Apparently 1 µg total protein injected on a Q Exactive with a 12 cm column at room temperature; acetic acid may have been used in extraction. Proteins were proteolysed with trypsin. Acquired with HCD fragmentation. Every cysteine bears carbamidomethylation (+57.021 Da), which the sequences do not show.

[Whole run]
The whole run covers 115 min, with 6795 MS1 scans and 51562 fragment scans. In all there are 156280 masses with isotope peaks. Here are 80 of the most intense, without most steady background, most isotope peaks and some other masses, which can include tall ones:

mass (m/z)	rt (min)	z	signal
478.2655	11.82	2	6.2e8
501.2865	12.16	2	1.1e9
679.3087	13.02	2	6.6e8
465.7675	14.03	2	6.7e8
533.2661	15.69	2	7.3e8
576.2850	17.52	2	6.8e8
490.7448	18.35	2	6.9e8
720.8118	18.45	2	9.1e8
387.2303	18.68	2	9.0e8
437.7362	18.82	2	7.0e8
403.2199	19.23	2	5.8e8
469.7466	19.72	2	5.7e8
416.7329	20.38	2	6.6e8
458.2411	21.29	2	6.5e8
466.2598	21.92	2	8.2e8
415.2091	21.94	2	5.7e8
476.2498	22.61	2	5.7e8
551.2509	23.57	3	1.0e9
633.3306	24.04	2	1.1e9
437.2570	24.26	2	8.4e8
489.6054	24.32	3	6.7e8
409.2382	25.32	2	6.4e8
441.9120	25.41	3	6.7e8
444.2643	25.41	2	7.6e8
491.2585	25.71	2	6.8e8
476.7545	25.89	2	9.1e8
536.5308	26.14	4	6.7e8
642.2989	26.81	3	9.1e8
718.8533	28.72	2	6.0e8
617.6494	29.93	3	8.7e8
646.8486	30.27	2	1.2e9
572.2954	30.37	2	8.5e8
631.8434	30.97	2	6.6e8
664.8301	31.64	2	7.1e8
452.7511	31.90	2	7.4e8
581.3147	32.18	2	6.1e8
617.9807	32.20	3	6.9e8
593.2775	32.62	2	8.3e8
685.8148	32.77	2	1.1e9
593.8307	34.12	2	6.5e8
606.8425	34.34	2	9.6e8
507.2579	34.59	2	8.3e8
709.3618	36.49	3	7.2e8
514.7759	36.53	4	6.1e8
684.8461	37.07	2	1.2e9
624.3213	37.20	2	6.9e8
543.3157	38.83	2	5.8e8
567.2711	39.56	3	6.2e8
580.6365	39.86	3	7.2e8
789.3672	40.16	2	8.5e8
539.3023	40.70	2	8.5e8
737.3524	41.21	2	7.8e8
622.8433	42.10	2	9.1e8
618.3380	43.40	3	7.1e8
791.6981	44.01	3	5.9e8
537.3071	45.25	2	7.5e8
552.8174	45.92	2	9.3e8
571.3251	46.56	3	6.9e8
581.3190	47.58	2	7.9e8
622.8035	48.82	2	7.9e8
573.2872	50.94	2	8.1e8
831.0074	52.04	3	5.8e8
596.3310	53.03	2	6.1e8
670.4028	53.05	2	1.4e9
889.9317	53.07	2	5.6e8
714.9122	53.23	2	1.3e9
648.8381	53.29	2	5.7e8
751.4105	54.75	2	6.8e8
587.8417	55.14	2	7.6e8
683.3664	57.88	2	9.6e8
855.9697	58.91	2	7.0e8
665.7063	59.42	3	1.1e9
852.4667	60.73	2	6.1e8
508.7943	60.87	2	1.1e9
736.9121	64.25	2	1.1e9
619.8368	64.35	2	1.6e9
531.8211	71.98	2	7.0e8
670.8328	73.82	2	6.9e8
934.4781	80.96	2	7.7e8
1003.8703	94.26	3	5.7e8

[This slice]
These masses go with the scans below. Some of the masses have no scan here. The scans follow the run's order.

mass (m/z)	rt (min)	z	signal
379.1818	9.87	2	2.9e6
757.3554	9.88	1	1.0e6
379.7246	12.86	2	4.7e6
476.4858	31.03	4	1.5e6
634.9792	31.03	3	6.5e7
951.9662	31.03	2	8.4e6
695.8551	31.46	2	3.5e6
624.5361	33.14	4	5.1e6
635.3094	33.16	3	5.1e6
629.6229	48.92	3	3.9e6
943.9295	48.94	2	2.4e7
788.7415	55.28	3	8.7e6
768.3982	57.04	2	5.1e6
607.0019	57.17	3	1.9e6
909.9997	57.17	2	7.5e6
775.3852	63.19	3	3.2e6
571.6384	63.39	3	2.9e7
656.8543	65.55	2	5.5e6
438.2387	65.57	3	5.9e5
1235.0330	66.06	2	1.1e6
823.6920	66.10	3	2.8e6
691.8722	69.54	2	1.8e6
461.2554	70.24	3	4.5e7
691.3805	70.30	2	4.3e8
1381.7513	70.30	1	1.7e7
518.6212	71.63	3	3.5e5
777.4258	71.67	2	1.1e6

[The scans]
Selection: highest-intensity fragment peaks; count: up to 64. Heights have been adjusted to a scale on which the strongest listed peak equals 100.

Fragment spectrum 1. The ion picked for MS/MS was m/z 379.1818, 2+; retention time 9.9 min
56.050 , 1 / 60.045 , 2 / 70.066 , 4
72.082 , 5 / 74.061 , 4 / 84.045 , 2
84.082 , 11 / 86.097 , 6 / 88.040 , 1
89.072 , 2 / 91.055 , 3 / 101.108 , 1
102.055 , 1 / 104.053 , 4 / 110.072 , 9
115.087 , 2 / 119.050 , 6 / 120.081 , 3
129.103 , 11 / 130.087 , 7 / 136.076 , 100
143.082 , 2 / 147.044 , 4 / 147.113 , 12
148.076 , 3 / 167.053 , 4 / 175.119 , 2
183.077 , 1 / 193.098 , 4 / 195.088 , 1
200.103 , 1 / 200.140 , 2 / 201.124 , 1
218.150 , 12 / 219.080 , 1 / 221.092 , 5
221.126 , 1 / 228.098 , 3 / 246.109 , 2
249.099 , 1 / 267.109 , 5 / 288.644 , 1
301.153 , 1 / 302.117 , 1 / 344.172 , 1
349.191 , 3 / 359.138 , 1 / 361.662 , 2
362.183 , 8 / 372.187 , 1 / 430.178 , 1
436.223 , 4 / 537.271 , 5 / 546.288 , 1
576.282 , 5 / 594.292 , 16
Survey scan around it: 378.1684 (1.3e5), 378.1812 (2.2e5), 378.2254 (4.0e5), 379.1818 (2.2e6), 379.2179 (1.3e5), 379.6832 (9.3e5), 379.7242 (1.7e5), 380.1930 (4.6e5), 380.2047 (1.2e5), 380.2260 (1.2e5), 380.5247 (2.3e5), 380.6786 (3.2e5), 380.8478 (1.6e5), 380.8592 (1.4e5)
Peaks accounted for: 60.045 = immonium S, 74.061 = immonium T, 84.082 = immonium K-NH3, 101.108 = immonium K, 104.053 = immonium M, 129.103 = y1-H2O, 130.087 = y1-NH3, 136.076 = immonium Y, 147.113 = y1, 193.098 = a2, 200.140 = y2-H2O, 201.124 = y2-NH3, 218.150 = y2, 219.080 = SM internal, 221.092 = b2, 228.098 = GTS-H2O internal, 246.109 = GTS internal, 288.644 = y6-H2O++, 349.191 = y3, 436.223 = y4, 537.271 = y5, 576.282 = y6-H2O, 594.292 = y6
Interpretation: YGTSMAK
Probability correct: 99%

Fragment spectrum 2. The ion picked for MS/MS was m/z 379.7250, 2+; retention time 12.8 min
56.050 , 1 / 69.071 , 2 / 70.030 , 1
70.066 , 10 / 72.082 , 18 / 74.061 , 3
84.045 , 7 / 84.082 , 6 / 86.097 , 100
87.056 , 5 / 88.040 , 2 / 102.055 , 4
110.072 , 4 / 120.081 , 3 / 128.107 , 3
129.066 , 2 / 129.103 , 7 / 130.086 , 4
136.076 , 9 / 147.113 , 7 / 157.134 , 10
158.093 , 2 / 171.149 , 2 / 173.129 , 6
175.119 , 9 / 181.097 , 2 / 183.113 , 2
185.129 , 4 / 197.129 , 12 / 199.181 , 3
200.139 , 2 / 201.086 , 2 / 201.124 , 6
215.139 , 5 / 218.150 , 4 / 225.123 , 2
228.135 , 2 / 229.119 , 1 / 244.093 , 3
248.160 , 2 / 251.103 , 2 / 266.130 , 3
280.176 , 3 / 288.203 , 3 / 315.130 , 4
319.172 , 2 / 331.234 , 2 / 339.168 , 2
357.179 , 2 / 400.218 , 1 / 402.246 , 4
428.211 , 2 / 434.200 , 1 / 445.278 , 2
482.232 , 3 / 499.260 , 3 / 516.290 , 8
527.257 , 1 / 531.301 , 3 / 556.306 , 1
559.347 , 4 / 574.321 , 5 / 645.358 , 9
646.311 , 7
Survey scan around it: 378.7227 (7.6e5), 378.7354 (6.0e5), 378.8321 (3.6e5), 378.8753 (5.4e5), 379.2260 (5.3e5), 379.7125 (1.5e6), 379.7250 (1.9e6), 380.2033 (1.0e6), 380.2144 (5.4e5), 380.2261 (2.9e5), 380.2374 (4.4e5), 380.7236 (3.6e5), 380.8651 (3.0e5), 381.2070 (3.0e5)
Peaks accounted for: 84.045 = immonium E-H2O, 84.082 = immonium K-NH3, 86.097 = immonium L/I, 87.056 = immonium N, 102.055 = immonium E, 129.103 = y1-H2O, 130.086 = y1-NH3, 147.113 = y1, 157.134 = a2, 185.129 = b2, 200.139 = y2-H2O, 201.086 = AE internal, 201.124 = y2-NH3, 218.150 = y2, 228.135 = NL internal, 244.093 = EN internal, 315.130 = AEN internal, 331.234 = y3, 339.168 = ENL-H2O internal, 357.179 = ENL internal, 400.218 = a4, 428.211 = b4, 445.278 = y4, 556.306 = y5-H2O, 574.321 = y5, 645.358 = y6
Interpretation: LAENLAK
Probability correct: 99%

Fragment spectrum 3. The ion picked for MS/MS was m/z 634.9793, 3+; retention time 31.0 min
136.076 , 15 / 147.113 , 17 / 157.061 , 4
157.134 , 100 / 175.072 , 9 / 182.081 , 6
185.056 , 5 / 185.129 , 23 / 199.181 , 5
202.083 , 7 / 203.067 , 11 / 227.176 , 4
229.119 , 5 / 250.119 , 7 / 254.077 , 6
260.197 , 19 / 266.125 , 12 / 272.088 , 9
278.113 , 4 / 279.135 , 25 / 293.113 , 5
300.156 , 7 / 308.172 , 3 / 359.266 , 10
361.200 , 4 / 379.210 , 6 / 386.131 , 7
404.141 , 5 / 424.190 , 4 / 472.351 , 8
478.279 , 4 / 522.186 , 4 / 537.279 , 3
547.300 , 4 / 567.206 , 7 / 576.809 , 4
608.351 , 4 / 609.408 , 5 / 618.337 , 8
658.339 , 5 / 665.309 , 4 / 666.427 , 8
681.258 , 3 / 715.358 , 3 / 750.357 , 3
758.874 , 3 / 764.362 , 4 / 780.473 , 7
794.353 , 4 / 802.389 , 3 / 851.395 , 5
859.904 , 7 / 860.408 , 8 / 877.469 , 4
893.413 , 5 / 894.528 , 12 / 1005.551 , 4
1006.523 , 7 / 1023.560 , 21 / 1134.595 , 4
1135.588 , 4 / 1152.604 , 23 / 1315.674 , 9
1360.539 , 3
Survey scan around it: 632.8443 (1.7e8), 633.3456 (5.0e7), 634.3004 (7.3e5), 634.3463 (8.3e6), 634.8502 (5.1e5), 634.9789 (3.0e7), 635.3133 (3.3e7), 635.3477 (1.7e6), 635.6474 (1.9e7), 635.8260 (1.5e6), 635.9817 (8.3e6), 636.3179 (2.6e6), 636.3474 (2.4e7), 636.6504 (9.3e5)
Peaks accounted for: 136.076 = immonium Y, 147.113 = y1, 157.061 = SS-H2O internal, 157.134 = a2, 175.072 = SS internal, 185.056 = DS-H2O internal, 185.129 = b2, 202.083 = SN internal, 203.067 = DS internal, 229.119 = ID internal, 250.119 = NY-CO internal, 260.197 = y2, 278.113 = NY internal, 293.113 = YE internal, 300.156 = b3, 308.172 = GHL internal, 359.266 = y3, 404.141 = DSSN internal, 472.351 = y4, 576.809 = y10++, 609.408 = y5, 658.339 = y11++, 666.427 = y6, 715.358 = y12++, 750.357 = y13-NH3++, 758.874 = y13++, 780.473 = y7, 802.389 = y14++, 851.395 = y15-NH3++, 859.904 = y15++, 860.408 = y15++ isotope, 1005.551 = y9-H2O, 1023.560 = y9, 1134.595 = y10-H2O, 1152.604 = y10, 1315.674 = y11
Interpretation: AIDSSNYEENNGHLVIK
Probability correct: 99%

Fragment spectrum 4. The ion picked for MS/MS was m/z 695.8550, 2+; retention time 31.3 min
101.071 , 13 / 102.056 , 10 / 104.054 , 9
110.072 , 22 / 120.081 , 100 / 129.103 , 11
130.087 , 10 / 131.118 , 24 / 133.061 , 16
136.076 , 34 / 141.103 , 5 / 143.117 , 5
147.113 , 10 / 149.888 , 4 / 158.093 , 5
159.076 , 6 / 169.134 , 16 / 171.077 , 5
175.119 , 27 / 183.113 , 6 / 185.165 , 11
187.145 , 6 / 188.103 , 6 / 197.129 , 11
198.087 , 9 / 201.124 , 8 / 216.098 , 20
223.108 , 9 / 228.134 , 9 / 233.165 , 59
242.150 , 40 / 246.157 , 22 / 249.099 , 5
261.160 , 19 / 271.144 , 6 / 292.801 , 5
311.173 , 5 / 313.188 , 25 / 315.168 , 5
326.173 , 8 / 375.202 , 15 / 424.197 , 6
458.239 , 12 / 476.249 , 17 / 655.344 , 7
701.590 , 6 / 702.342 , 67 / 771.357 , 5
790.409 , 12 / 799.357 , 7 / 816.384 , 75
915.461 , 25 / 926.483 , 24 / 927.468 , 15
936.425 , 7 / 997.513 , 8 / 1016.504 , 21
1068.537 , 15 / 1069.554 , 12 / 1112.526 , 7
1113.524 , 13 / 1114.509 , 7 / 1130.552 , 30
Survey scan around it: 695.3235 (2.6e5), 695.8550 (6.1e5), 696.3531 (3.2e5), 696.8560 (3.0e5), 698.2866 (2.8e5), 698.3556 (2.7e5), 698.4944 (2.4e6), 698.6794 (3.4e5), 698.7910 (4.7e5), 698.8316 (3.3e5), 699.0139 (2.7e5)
Peaks accounted for: 102.056 = immonium E, 120.081 = immonium F, 158.093 = y1-NH3, 175.119 = y1, 183.113 = TV-H2O internal, 188.103 = NT-CO internal, 198.087 = NT-H2O internal, 201.124 = TV internal, 216.098 = NT internal, 228.134 = LN internal, 233.165 = a2, 246.157 = y2, 261.160 = b2, 311.173 = VNP internal, 315.168 = NTV internal, 375.202 = b3, 458.239 = y8++, 476.249 = b4, 702.342 = y6, 799.357 = y7-NH3, 816.384 = y7, 915.461 = b8, 1016.504 = b9, 1112.526 = y10-H2O, 1113.524 = y10-NH3, 1130.552 = y10
Interpretation: FLNTVNPETEAR
Probability correct: 99%

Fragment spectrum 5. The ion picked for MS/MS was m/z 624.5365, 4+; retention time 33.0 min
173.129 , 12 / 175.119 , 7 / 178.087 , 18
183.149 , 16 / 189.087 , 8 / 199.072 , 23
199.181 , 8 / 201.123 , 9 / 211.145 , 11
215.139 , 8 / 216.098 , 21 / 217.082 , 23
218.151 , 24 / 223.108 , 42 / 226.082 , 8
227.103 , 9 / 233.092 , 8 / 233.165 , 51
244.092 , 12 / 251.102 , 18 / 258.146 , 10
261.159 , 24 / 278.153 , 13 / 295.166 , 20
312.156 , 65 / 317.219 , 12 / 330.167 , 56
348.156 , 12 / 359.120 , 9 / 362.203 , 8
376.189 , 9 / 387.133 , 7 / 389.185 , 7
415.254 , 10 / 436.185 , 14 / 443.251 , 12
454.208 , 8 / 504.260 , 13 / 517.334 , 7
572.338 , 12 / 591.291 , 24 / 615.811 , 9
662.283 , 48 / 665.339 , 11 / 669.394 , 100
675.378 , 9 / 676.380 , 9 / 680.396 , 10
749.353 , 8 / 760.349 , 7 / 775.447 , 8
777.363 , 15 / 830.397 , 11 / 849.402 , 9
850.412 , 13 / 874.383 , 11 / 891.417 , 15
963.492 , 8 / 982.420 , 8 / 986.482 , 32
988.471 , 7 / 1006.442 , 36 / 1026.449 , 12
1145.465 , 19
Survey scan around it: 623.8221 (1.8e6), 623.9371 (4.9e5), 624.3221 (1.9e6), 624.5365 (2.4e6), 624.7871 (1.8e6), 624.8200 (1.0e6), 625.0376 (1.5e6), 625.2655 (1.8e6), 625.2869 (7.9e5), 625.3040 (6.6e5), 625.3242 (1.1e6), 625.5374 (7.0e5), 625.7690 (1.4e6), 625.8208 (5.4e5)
Peaks accounted for: none made
Interpretation: not identified

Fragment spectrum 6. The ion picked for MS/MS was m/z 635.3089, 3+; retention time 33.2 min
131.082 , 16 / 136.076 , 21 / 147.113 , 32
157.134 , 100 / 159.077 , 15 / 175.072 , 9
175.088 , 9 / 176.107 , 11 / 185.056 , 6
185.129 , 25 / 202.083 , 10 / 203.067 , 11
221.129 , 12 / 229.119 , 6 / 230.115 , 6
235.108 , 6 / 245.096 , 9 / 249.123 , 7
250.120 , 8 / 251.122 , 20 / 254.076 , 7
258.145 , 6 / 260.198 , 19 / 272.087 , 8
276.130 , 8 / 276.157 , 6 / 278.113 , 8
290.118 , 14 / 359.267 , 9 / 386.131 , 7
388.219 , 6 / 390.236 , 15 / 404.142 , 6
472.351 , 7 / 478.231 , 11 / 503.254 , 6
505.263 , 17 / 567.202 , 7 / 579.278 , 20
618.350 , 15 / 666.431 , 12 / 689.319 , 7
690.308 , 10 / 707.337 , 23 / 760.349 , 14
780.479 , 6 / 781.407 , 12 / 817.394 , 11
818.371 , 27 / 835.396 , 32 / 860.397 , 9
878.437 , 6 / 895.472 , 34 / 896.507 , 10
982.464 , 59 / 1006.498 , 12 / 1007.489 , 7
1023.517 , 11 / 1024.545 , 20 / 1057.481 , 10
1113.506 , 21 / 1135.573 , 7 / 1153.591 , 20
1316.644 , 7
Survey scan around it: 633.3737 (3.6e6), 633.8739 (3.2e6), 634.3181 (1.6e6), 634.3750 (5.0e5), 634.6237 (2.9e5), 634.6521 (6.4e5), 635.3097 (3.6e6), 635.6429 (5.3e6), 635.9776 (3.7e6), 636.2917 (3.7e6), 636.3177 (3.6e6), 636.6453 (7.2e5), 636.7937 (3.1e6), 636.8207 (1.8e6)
Compared with scan 3, this peptide measures about 0.99 Da heavier. Shared peaks include scan 3's b2, y1, y2, y3, y4, y6 and y7. Shifted by that mass, divided by the ion's charge: that scan's y9 to 1024.545, y10 to 1153.591, y11 to 1316.644, y15++ to 860.397.
Peaks accounted for: 136.076 = immonium Y, 147.113 = y1, 157.134 = a2, 185.129 = b2, 260.198 = y2, 359.267 = y3, 404.142 = DSSN internal, 472.351 = y4, 666.431 = y6, 707.337 = y12-NH3++, 780.479 = y7, 860.397 = y15++, 1024.545 = y9, 1135.573 = y10-H2O, 1153.591 = y10, 1316.644 = y11
Interpretation: AIDSSNYEEN[Deamidated]NGHLVIK
Probability correct: 65%
Next best: AIDSSNYEENN[Deamidated]GHLVIK [30%]
Localization is not certain.

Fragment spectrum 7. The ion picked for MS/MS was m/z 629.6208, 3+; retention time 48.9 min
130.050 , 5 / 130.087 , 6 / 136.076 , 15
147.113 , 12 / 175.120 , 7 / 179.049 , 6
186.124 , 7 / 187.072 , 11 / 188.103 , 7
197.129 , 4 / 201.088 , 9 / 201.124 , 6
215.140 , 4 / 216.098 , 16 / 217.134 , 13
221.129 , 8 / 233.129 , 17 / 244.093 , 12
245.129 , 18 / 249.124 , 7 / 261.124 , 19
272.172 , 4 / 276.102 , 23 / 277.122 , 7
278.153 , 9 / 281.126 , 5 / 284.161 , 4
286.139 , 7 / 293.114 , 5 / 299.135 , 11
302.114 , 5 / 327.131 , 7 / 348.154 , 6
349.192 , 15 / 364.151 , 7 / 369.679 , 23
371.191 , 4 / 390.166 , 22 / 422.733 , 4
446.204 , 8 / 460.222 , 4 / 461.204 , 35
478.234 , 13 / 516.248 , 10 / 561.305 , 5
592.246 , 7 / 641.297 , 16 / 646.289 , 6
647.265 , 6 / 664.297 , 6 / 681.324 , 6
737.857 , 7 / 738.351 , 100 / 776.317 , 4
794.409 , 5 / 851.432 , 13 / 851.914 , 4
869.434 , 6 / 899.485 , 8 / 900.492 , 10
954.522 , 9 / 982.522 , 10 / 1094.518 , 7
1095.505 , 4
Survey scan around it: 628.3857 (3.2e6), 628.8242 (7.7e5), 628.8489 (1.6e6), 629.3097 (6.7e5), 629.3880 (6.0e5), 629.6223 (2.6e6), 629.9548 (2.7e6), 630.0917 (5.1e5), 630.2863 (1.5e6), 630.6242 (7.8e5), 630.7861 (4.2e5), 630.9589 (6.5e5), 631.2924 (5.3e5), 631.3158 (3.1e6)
Peaks accounted for: 130.087 = y1-NH3, 136.076 = immonium Y, 147.113 = y1, 187.072 = EG internal, 188.103 = a2, 201.088 = EA internal, 216.098 = b2, 221.129 = TF-CO internal, 244.093 = EGG internal, 249.124 = TF internal, 261.124 = y2-NH3, 278.153 = y2, 293.114 = YE internal, 299.135 = b3-H2O, 348.154 = FEA internal, 349.192 = y3, 364.151 = YEA internal, 369.679 = y6++, 390.166 = PYE internal, 446.204 = b4-H2O, 460.222 = y4-H2O, 461.204 = y4-NH3, 478.234 = y4, 592.246 = PYEAM internal, 641.297 = y5, 646.289 = b6-H2O, 647.265 = b6-NH3, 664.297 = b6, 738.351 = y6, 776.317 = b7-NH3, 851.432 = y7, 1094.518 = y10
Interpretation: NTTFEAEGGELPYEAMK
Probability correct: 99%

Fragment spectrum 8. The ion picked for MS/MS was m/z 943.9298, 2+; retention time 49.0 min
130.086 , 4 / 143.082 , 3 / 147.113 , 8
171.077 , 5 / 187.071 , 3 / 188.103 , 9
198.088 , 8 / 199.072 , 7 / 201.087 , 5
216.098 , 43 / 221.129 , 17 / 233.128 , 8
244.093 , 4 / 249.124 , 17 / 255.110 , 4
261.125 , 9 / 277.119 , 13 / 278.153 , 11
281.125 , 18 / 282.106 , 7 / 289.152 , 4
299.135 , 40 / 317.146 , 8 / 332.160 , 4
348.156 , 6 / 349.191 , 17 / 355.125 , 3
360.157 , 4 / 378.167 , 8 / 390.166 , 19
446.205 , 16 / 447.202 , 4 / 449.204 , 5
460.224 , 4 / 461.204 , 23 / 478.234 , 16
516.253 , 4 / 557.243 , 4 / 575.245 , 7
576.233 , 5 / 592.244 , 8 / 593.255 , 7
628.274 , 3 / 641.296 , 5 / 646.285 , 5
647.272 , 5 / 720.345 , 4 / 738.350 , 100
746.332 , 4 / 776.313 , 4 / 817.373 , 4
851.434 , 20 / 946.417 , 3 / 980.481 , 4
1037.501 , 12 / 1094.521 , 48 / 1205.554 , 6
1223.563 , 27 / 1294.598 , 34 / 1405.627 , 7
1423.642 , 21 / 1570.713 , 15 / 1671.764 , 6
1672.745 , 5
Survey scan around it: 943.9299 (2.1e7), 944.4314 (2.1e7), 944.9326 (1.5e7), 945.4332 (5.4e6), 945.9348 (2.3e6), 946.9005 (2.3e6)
The same neutral mass as scan 7, in a different charge state and at about the same time. The peaks in common include scan 7's y1, y2, y3, y4, y5, y6, y7 and y10.
Peaks accounted for: 130.086 = y1-NH3, 147.113 = y1, 187.071 = EG internal, 188.103 = a2, 198.088 = b2-H2O, 199.072 = b2-NH3, 201.087 = EA internal, 216.098 = b2, 221.129 = TF-CO internal, 244.093 = EGG internal, 249.124 = TF internal, 261.125 = y2-NH3, 277.119 = FE internal, 278.153 = y2, 289.152 = a3, 299.135 = b3-H2O, 317.146 = b3, 348.156 = FEA internal, 349.191 = y3, 360.157 = TFE-H2O internal, 378.167 = TFE internal, 390.166 = PYE internal, 446.205 = b4-H2O, 449.204 = TFEA internal, 460.224 = y4-H2O, 461.204 = y4-NH3, 478.234 = y4, 575.245 = b5-H2O, 576.233 = b5-NH3, 592.244 = PYEAM internal, 593.255 = b5, 641.296 = y5, 646.285 = b6-H2O, 647.272 = b6-NH3, 720.345 = y6-H2O, 738.350 = y6, 776.313 = b7-NH3, 851.434 = y7, 980.481 = y8, 1037.501 = y9, 1094.521 = y10, 1205.554 = y11-H2O, 1223.563 = y11, 1294.598 = y12, 1405.627 = y13-H2O, 1423.642 = y13, 1570.713 = y14, 1671.764 = y15
Interpretation: NTTFEAEGGELPYEAMK
Probability correct: 99%

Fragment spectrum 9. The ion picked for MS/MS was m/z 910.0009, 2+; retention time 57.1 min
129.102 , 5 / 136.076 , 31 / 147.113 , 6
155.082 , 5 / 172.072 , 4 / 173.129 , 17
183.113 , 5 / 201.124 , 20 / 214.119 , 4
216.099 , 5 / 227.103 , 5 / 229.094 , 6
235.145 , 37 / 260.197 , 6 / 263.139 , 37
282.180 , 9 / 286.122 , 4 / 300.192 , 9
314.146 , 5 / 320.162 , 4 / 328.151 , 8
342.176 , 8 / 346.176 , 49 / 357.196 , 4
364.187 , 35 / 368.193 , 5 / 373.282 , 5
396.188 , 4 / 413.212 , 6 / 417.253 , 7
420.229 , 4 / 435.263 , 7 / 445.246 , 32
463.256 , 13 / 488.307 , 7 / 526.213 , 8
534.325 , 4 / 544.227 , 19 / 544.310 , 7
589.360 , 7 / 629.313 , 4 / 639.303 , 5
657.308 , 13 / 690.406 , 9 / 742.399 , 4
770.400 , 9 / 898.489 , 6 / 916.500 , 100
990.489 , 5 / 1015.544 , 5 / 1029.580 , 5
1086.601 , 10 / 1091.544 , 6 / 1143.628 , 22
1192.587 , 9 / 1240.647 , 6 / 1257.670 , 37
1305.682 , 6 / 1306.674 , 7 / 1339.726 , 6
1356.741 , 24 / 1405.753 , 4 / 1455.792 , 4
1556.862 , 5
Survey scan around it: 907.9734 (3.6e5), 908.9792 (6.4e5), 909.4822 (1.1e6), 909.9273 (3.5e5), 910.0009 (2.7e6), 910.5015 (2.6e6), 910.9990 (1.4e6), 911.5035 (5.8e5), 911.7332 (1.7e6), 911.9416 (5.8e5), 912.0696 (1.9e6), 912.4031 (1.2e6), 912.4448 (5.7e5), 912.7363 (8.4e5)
Peaks accounted for: 129.102 = y1-H2O, 136.076 = immonium Y, 147.113 = y1, 172.072 = NG internal, 173.129 = VT-CO internal, 183.113 = VT-H2O internal, 201.124 = VT internal, 214.119 = VN internal, 227.103 = PE internal, 229.094 = NGG internal, 235.145 = a2, 260.197 = y2, 263.139 = b2, 282.180 = VTV-H2O internal, 300.192 = VTV internal, 328.151 = PET internal, 342.176 = NGGI internal, 346.176 = b3-H2O, 364.187 = b3, 373.282 = y3, 435.263 = a4, 445.246 = b4-H2O, 463.256 = b4, 488.307 = y4, 544.227 = PETTD internal, 544.310 = b5-H2O, 589.360 = y5, 657.308 = PETTDL internal, 690.406 = y6, 898.489 = y8-H2O, 916.500 = y8, 1029.580 = y9, 1086.601 = y10, 1143.628 = y11, 1240.647 = y12-NH3, 1257.670 = y12, 1339.726 = y13-NH3, 1356.741 = y13, 1455.792 = y14, 1556.862 = y15
Interpretation: YVTVVNGGIPETTDLLK
Probability correct: 99%
Probable co-eluting peptide: AGANVVLTTGGIDDLCLK (2+), giving 314.146 = b4, 413.212 = b5, 420.229 = y3, 990.489 = y9, 1091.544 = y10, 1192.587 = y11, 1305.682 = y12

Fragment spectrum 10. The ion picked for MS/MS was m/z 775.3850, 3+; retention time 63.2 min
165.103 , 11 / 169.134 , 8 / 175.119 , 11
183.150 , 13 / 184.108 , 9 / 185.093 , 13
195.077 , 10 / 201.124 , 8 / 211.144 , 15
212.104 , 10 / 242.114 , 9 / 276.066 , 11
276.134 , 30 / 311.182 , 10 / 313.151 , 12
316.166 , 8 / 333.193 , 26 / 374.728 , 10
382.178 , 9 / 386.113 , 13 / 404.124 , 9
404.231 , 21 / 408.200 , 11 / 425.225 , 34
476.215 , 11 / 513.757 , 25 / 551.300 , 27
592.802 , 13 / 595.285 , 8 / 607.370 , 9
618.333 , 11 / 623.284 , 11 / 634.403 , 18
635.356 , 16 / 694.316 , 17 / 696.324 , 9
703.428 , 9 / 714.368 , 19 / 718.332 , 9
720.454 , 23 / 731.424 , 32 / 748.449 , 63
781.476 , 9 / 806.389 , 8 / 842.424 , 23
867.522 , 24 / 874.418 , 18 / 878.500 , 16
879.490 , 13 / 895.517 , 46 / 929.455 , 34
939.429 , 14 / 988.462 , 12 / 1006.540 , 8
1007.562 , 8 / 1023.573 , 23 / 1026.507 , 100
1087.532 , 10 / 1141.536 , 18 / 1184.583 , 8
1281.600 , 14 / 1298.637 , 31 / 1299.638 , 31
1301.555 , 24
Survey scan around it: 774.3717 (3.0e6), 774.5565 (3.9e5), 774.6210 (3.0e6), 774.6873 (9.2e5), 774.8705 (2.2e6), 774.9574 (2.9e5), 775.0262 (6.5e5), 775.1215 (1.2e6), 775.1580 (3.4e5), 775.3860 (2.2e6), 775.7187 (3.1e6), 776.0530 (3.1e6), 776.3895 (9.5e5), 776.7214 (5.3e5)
Peaks accounted for: 183.150 = PL-CO internal, 184.108 = a2, 185.093 = PS internal, 195.077 = b2-NH3, 211.144 = PL internal, 212.104 = b2, 242.114 = PSG internal, 276.066 = CD internal, 276.134 = FQ internal, 311.182 = PGR internal, 313.151 = PSGA internal, 316.166 = y2-NH3, 333.193 = y2, 374.728 = b7++, 382.178 = AYF internal, 404.124 = QCD internal, 404.231 = y3, 408.200 = b4-NH3, 425.225 = b4, 476.215 = PSGAY internal, 513.757 = y9++, 551.300 = y4, 618.333 = b6-NH3, 623.284 = PSGAYF internal, 634.403 = PGRPLL internal, 714.368 = y5, 720.454 = a7, 731.424 = b7-NH3, 748.449 = b7, 842.424 = y7, 867.522 = a8, 895.517 = b8, 929.455 = y8, 1023.573 = b9, 1026.507 = y9, 1141.536 = y10, 1281.600 = b11-NH3, 1298.637 = b11, 1299.638 = b11 isotope, 1301.555 = y11
Interpretation: NPGRPLLFQCDPSGAYFAWK
Probability correct: 99%

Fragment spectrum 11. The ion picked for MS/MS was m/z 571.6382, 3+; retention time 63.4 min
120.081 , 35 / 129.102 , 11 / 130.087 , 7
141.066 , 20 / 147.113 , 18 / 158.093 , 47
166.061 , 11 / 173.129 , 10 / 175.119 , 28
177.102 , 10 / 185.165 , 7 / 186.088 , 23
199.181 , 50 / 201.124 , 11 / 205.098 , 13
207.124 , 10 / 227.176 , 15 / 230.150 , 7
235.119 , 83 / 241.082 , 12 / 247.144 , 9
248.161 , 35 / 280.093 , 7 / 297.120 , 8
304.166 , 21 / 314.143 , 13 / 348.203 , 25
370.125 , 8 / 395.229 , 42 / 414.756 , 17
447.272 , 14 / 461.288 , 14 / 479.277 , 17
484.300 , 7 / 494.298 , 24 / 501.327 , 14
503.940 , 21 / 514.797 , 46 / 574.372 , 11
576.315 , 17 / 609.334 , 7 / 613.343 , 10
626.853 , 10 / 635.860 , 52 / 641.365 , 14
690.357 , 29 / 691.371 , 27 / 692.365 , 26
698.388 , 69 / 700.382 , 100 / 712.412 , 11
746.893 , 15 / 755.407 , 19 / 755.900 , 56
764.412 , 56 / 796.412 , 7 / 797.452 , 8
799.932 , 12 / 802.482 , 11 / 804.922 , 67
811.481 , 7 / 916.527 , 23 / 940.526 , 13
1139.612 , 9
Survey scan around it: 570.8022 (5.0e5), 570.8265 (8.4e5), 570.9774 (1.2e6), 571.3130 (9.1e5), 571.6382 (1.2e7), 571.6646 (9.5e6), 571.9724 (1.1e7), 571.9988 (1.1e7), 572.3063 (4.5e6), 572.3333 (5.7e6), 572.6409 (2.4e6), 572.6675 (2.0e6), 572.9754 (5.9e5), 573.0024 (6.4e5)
Peaks accounted for: 158.093 = a2, 175.119 = y1, 186.088 = b2, 297.120 = b3-NH3, 314.143 = b3, 414.756 = y7++, 479.277 = y8++, 484.300 = y4-NH3, 501.327 = y4, 514.797 = y9++, 613.343 = y5-NH3, 626.853 = y11-H2O++, 635.860 = y11++, 691.371 = y12-H2O++, 700.382 = y12++, 712.412 = y6-NH3, 755.407 = y13-H2O++, 755.900 = y13-NH3++, 764.412 = y13++, 799.932 = y14++, 811.481 = y7-NH3, 940.526 = y8-NH3
Interpretation: NAQEELAEVVEGLRR
Probability correct: 99%
Probable co-eluting peptide: LLPHIVENVGFVFTK (3+), giving 147.113 = y1, 227.176 = b2, 248.161 = y2, 395.229 = y3, 461.288 = b4, 494.298 = y4, 574.372 = b5, 641.365 = y5, 698.388 = y6, 797.452 = y7, 802.482 = b7, 916.527 = b8, 1139.612 = y10

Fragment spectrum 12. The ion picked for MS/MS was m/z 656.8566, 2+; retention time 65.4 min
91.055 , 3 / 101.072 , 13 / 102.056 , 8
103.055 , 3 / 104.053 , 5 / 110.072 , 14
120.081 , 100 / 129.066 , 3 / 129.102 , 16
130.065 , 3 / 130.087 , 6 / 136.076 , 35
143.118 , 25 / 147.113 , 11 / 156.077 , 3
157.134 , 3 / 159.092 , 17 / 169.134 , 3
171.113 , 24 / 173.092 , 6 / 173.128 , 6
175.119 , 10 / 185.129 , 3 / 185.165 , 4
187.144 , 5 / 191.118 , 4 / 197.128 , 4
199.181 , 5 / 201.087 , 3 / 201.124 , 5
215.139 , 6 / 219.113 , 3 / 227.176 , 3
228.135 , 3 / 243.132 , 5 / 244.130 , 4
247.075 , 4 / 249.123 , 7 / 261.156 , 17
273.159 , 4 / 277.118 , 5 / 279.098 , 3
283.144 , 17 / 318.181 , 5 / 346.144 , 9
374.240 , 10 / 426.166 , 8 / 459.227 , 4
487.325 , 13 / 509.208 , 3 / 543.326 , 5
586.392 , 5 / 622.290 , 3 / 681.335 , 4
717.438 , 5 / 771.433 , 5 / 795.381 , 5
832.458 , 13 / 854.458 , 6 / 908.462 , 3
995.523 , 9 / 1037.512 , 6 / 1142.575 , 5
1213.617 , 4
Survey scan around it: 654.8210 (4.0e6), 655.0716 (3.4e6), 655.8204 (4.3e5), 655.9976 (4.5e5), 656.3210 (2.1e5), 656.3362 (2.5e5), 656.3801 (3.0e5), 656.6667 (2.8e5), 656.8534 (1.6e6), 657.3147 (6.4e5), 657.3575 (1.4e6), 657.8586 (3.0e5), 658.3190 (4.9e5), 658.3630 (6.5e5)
Peaks accounted for: 104.053 = immonium M, 120.081 = immonium F, 129.102 = y1-H2O, 130.087 = y1-NH3, 136.076 = immonium Y, 143.118 = a2, 147.113 = y1, 171.113 = b2, 191.118 = AF-CO internal, 199.181 = LL-CO internal, 219.113 = AF internal, 227.176 = LL internal, 228.135 = LN internal, 244.130 = y2-NH3, 247.075 = DM internal, 261.156 = y2, 279.098 = YD internal, 318.181 = b3, 346.144 = DMV internal, 374.240 = y3, 426.166 = FYD internal, 459.227 = DMVL internal, 487.325 = y4, 509.208 = YDMV internal, 586.392 = y5, 717.438 = y6, 832.458 = y7, 995.523 = y8, 1213.617 = y10
Interpretation: VAFYDMVLLNK
Probability correct: 99%
Probable co-eluting peptide: FEELNMDLFR (2+), giving 175.119 = y1, 277.118 = b2, 681.335 = y5, 795.381 = y6, 908.462 = y7, 1037.512 = y8

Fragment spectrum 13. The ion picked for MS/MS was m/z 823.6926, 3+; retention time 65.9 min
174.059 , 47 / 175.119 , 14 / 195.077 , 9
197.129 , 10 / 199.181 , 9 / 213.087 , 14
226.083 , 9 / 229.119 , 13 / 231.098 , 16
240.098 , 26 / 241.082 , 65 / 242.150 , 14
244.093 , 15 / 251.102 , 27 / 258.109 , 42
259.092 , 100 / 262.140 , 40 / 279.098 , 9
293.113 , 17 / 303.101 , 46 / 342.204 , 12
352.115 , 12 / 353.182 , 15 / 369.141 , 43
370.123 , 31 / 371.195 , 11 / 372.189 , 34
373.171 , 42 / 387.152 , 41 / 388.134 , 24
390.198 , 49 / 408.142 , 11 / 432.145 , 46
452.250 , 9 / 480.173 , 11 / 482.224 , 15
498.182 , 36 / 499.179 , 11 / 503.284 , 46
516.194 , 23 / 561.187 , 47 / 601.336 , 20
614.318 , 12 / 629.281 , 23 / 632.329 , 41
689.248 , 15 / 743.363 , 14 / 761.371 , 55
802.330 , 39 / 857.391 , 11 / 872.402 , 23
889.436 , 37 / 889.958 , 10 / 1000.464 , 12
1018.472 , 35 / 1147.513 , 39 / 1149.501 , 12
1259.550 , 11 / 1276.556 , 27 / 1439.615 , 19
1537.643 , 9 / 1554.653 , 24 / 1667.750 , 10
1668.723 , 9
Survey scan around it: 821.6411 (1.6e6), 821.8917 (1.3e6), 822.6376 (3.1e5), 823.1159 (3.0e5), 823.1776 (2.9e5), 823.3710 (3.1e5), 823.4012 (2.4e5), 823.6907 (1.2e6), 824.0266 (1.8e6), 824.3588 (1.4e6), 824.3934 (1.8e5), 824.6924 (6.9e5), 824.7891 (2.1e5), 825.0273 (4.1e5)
Peaks accounted for: 174.059 = b1, 229.119 = LD internal, 231.098 = EE-CO internal, 240.098 = EQ-H2O internal, 241.082 = EE-H2O internal, 242.150 = QL internal, 244.093 = QD internal, 251.102 = DY-CO internal, 258.109 = EQ internal, 259.092 = EE internal, 262.140 = y2, 279.098 = DY internal, 293.113 = YE internal, 303.101 = b2, 342.204 = LLD internal, 353.182 = EQL-H2O internal, 369.141 = EEQ-H2O internal, 370.123 = EEE-H2O internal, 371.195 = EQL internal, 372.189 = y3-H2O, 373.171 = y3-NH3, 387.152 = EEQ internal, 388.134 = EEE internal, 390.198 = y3, 408.142 = DYE internal, 432.145 = b3, 503.284 = y4, 516.194 = EEEQ internal, 561.187 = b4, 614.318 = y5-H2O, 632.329 = y5, 689.248 = b5, 743.363 = y6-H2O, 761.371 = y6, 802.330 = b6, 872.402 = y7-NH3, 889.436 = y7, 1000.464 = y8-H2O, 1018.472 = y8, 1147.513 = y9, 1276.556 = y10, 1439.615 = y11, 1554.653 = y12
Interpretation: [Acetyl]-MEEEQLLDYEEEQEEIQDK
Probability correct: 99%

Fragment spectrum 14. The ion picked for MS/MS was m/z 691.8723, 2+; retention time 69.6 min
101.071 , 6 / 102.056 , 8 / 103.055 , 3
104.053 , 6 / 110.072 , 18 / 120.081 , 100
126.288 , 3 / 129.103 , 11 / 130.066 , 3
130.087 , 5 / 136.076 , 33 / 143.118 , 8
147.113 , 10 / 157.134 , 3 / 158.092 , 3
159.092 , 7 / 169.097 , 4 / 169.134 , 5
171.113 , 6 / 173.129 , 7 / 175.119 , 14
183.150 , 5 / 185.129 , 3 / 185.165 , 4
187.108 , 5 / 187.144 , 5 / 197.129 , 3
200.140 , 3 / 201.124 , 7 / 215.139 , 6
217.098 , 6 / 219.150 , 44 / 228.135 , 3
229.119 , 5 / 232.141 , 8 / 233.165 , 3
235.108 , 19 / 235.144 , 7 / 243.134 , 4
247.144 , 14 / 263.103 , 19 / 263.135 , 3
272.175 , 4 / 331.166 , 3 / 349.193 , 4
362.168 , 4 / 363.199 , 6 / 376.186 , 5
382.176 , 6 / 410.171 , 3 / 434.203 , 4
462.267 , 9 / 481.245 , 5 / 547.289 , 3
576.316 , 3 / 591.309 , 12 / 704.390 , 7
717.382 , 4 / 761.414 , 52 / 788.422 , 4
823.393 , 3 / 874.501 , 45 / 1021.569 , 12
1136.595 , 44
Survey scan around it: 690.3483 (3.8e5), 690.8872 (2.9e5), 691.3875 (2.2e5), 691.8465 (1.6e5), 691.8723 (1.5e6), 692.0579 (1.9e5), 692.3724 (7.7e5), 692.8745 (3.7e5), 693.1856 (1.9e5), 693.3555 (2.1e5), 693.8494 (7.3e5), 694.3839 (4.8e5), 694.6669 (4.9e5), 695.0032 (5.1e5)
Peaks accounted for: 102.056 = immonium E, 120.081 = immonium F, 143.118 = LG-CO internal, 158.092 = y1-NH3, 169.097 = VS-H2O internal, 171.113 = LG internal, 175.119 = y1, 187.108 = VS internal, 201.124 = EV-CO internal, 215.139 = LE-CO internal, 219.150 = a2, 229.119 = EV internal, 235.108 = FN[Deamidated]-CO internal, 243.134 = LE internal, 247.144 = b2, 263.103 = FN[Deamidated] internal, 362.168 = b3, 363.199 = y3, 376.186 = N[Deamidated]FL internal, 410.171 = FN[Deamidated]F internal, 462.267 = y4, 591.309 = y5, 704.390 = y6, 761.414 = y7, 874.501 = y8, 1021.569 = y9, 1136.595 = y10
Interpretation: VFN[Deamidated]FLGLEVSTR
Probability correct: 99%

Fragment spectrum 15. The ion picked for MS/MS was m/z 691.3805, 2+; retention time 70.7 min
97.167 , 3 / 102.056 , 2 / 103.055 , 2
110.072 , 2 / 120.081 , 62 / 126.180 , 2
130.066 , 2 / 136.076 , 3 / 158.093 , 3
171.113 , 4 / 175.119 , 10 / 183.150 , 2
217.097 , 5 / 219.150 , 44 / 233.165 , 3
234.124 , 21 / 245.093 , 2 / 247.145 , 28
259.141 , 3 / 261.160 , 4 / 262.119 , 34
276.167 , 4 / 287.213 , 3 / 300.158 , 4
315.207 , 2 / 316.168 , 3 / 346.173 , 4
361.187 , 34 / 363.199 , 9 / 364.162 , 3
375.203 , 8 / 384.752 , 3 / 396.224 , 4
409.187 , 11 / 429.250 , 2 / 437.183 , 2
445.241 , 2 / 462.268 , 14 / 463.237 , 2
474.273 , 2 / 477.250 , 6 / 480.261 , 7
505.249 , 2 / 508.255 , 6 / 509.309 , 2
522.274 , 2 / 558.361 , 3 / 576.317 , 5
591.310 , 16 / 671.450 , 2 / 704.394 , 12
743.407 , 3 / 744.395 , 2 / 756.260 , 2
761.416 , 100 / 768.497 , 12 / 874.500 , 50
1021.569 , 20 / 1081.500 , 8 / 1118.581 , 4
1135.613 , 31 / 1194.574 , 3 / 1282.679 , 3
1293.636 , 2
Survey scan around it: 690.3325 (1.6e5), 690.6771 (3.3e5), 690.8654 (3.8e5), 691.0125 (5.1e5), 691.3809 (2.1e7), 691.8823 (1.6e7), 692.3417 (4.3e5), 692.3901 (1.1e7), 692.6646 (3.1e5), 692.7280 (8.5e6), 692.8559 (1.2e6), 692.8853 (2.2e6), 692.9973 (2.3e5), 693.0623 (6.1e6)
Against scan 14, the neutral mass is about 0.98 Da lighter. The peaks in common include that scan's y1, y3, y4, y5, y6, y7, y8 and y9. Shifted by that mass: that scan's b3 to 361.187, y10 to 1135.613.
Peaks accounted for: 102.056 = immonium E, 120.081 = immonium F, 158.093 = y1-NH3, 171.113 = LG internal, 175.119 = y1, 219.150 = a2, 233.165 = FL-CO internal, 234.124 = FN-CO internal, 247.145 = b2, 259.141 = y2-NH3, 261.160 = FL internal, 262.119 = FN internal, 276.167 = y2, 300.158 = GLE internal, 346.173 = y3-NH3, 361.187 = b3, 363.199 = y3, 375.203 = NFL internal, 409.187 = FNF internal, 445.241 = y4-NH3, 462.268 = y4, 480.261 = a4, 508.255 = b4, 522.274 = FNFL internal, 591.310 = y5, 704.394 = y6, 743.407 = y7-H2O, 744.395 = y7-NH3, 761.416 = y7, 874.500 = y8, 1021.569 = y9, 1118.581 = y10-NH3, 1135.613 = y10, 1282.679 = y11
Interpretation: VFNFLGLEVSTR
Probability correct: 99%

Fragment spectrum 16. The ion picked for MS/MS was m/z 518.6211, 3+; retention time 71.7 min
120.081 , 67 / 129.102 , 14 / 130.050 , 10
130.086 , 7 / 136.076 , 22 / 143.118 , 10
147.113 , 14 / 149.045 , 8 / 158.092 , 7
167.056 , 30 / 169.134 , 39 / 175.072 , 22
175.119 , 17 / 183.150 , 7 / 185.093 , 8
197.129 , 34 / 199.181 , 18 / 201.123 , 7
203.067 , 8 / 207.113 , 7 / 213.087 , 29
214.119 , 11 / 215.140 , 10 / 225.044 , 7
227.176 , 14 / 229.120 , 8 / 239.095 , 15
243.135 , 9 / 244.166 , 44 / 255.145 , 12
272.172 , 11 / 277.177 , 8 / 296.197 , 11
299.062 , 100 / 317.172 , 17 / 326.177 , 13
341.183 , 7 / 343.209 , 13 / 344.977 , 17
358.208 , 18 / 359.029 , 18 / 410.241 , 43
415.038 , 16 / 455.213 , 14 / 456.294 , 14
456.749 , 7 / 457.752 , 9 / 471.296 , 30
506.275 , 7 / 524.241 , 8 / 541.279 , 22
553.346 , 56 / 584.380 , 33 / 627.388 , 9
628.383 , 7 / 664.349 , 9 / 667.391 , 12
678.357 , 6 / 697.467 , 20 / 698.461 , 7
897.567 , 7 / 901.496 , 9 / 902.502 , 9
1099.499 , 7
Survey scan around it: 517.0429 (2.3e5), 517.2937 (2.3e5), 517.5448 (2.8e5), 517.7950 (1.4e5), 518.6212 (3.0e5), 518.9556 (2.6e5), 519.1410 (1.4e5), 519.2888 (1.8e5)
Peaks accounted for: 129.102 = y1-H2O, 130.086 = y1-NH3, 147.113 = y1, 175.072 = a2, 203.067 = b2, 244.166 = y2, 341.183 = y3-NH3, 358.208 = y3, 455.213 = PDIE internal, 471.296 = y4, 584.380 = y5, 667.391 = y12-H2O++, 697.467 = y6, 897.567 = y8
Interpretation: DSPDIESLLILNPK
Probability correct: 99%

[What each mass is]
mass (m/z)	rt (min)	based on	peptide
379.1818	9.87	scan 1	YGTSMAK
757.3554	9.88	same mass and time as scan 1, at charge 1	YGTSMAK
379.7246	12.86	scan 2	LAENLAK
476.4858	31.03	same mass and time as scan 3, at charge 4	AIDSSNYEENNGHLVIK
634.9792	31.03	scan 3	AIDSSNYEENNGHLVIK
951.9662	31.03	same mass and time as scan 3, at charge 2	AIDSSNYEENNGHLVIK
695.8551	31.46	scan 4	FLNTVNPETEAR
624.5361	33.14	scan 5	unknown
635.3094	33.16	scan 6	AIDSSNYEEN[Deamidated]NGHLVIK (site uncertain)
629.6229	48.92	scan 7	NTTFEAEGGELPYEAMK
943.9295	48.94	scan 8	NTTFEAEGGELPYEAMK
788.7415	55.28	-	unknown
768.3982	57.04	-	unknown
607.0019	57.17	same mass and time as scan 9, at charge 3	YVTVVNGGIPETTDLLK
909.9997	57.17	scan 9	YVTVVNGGIPETTDLLK
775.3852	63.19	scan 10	NPGRPLLFQCDPSGAYFAWK
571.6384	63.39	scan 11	NAQEELAEVVEGLRR
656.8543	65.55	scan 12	VAFYDMVLLNK
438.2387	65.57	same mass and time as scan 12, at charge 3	VAFYDMVLLNK
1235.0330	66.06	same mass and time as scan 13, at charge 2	[Acetyl]-MEEEQLLDYEEEQEEIQDK
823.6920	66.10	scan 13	[Acetyl]-MEEEQLLDYEEEQEEIQDK
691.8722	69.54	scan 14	VFN[Deamidated]FLGLEVSTR
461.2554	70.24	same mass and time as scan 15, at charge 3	VFNFLGLEVSTR
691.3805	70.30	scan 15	VFNFLGLEVSTR
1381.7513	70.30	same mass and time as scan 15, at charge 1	VFNFLGLEVSTR
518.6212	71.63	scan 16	DSPDIESLLILNPK
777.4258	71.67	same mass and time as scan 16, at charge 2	DSPDIESLLILNPK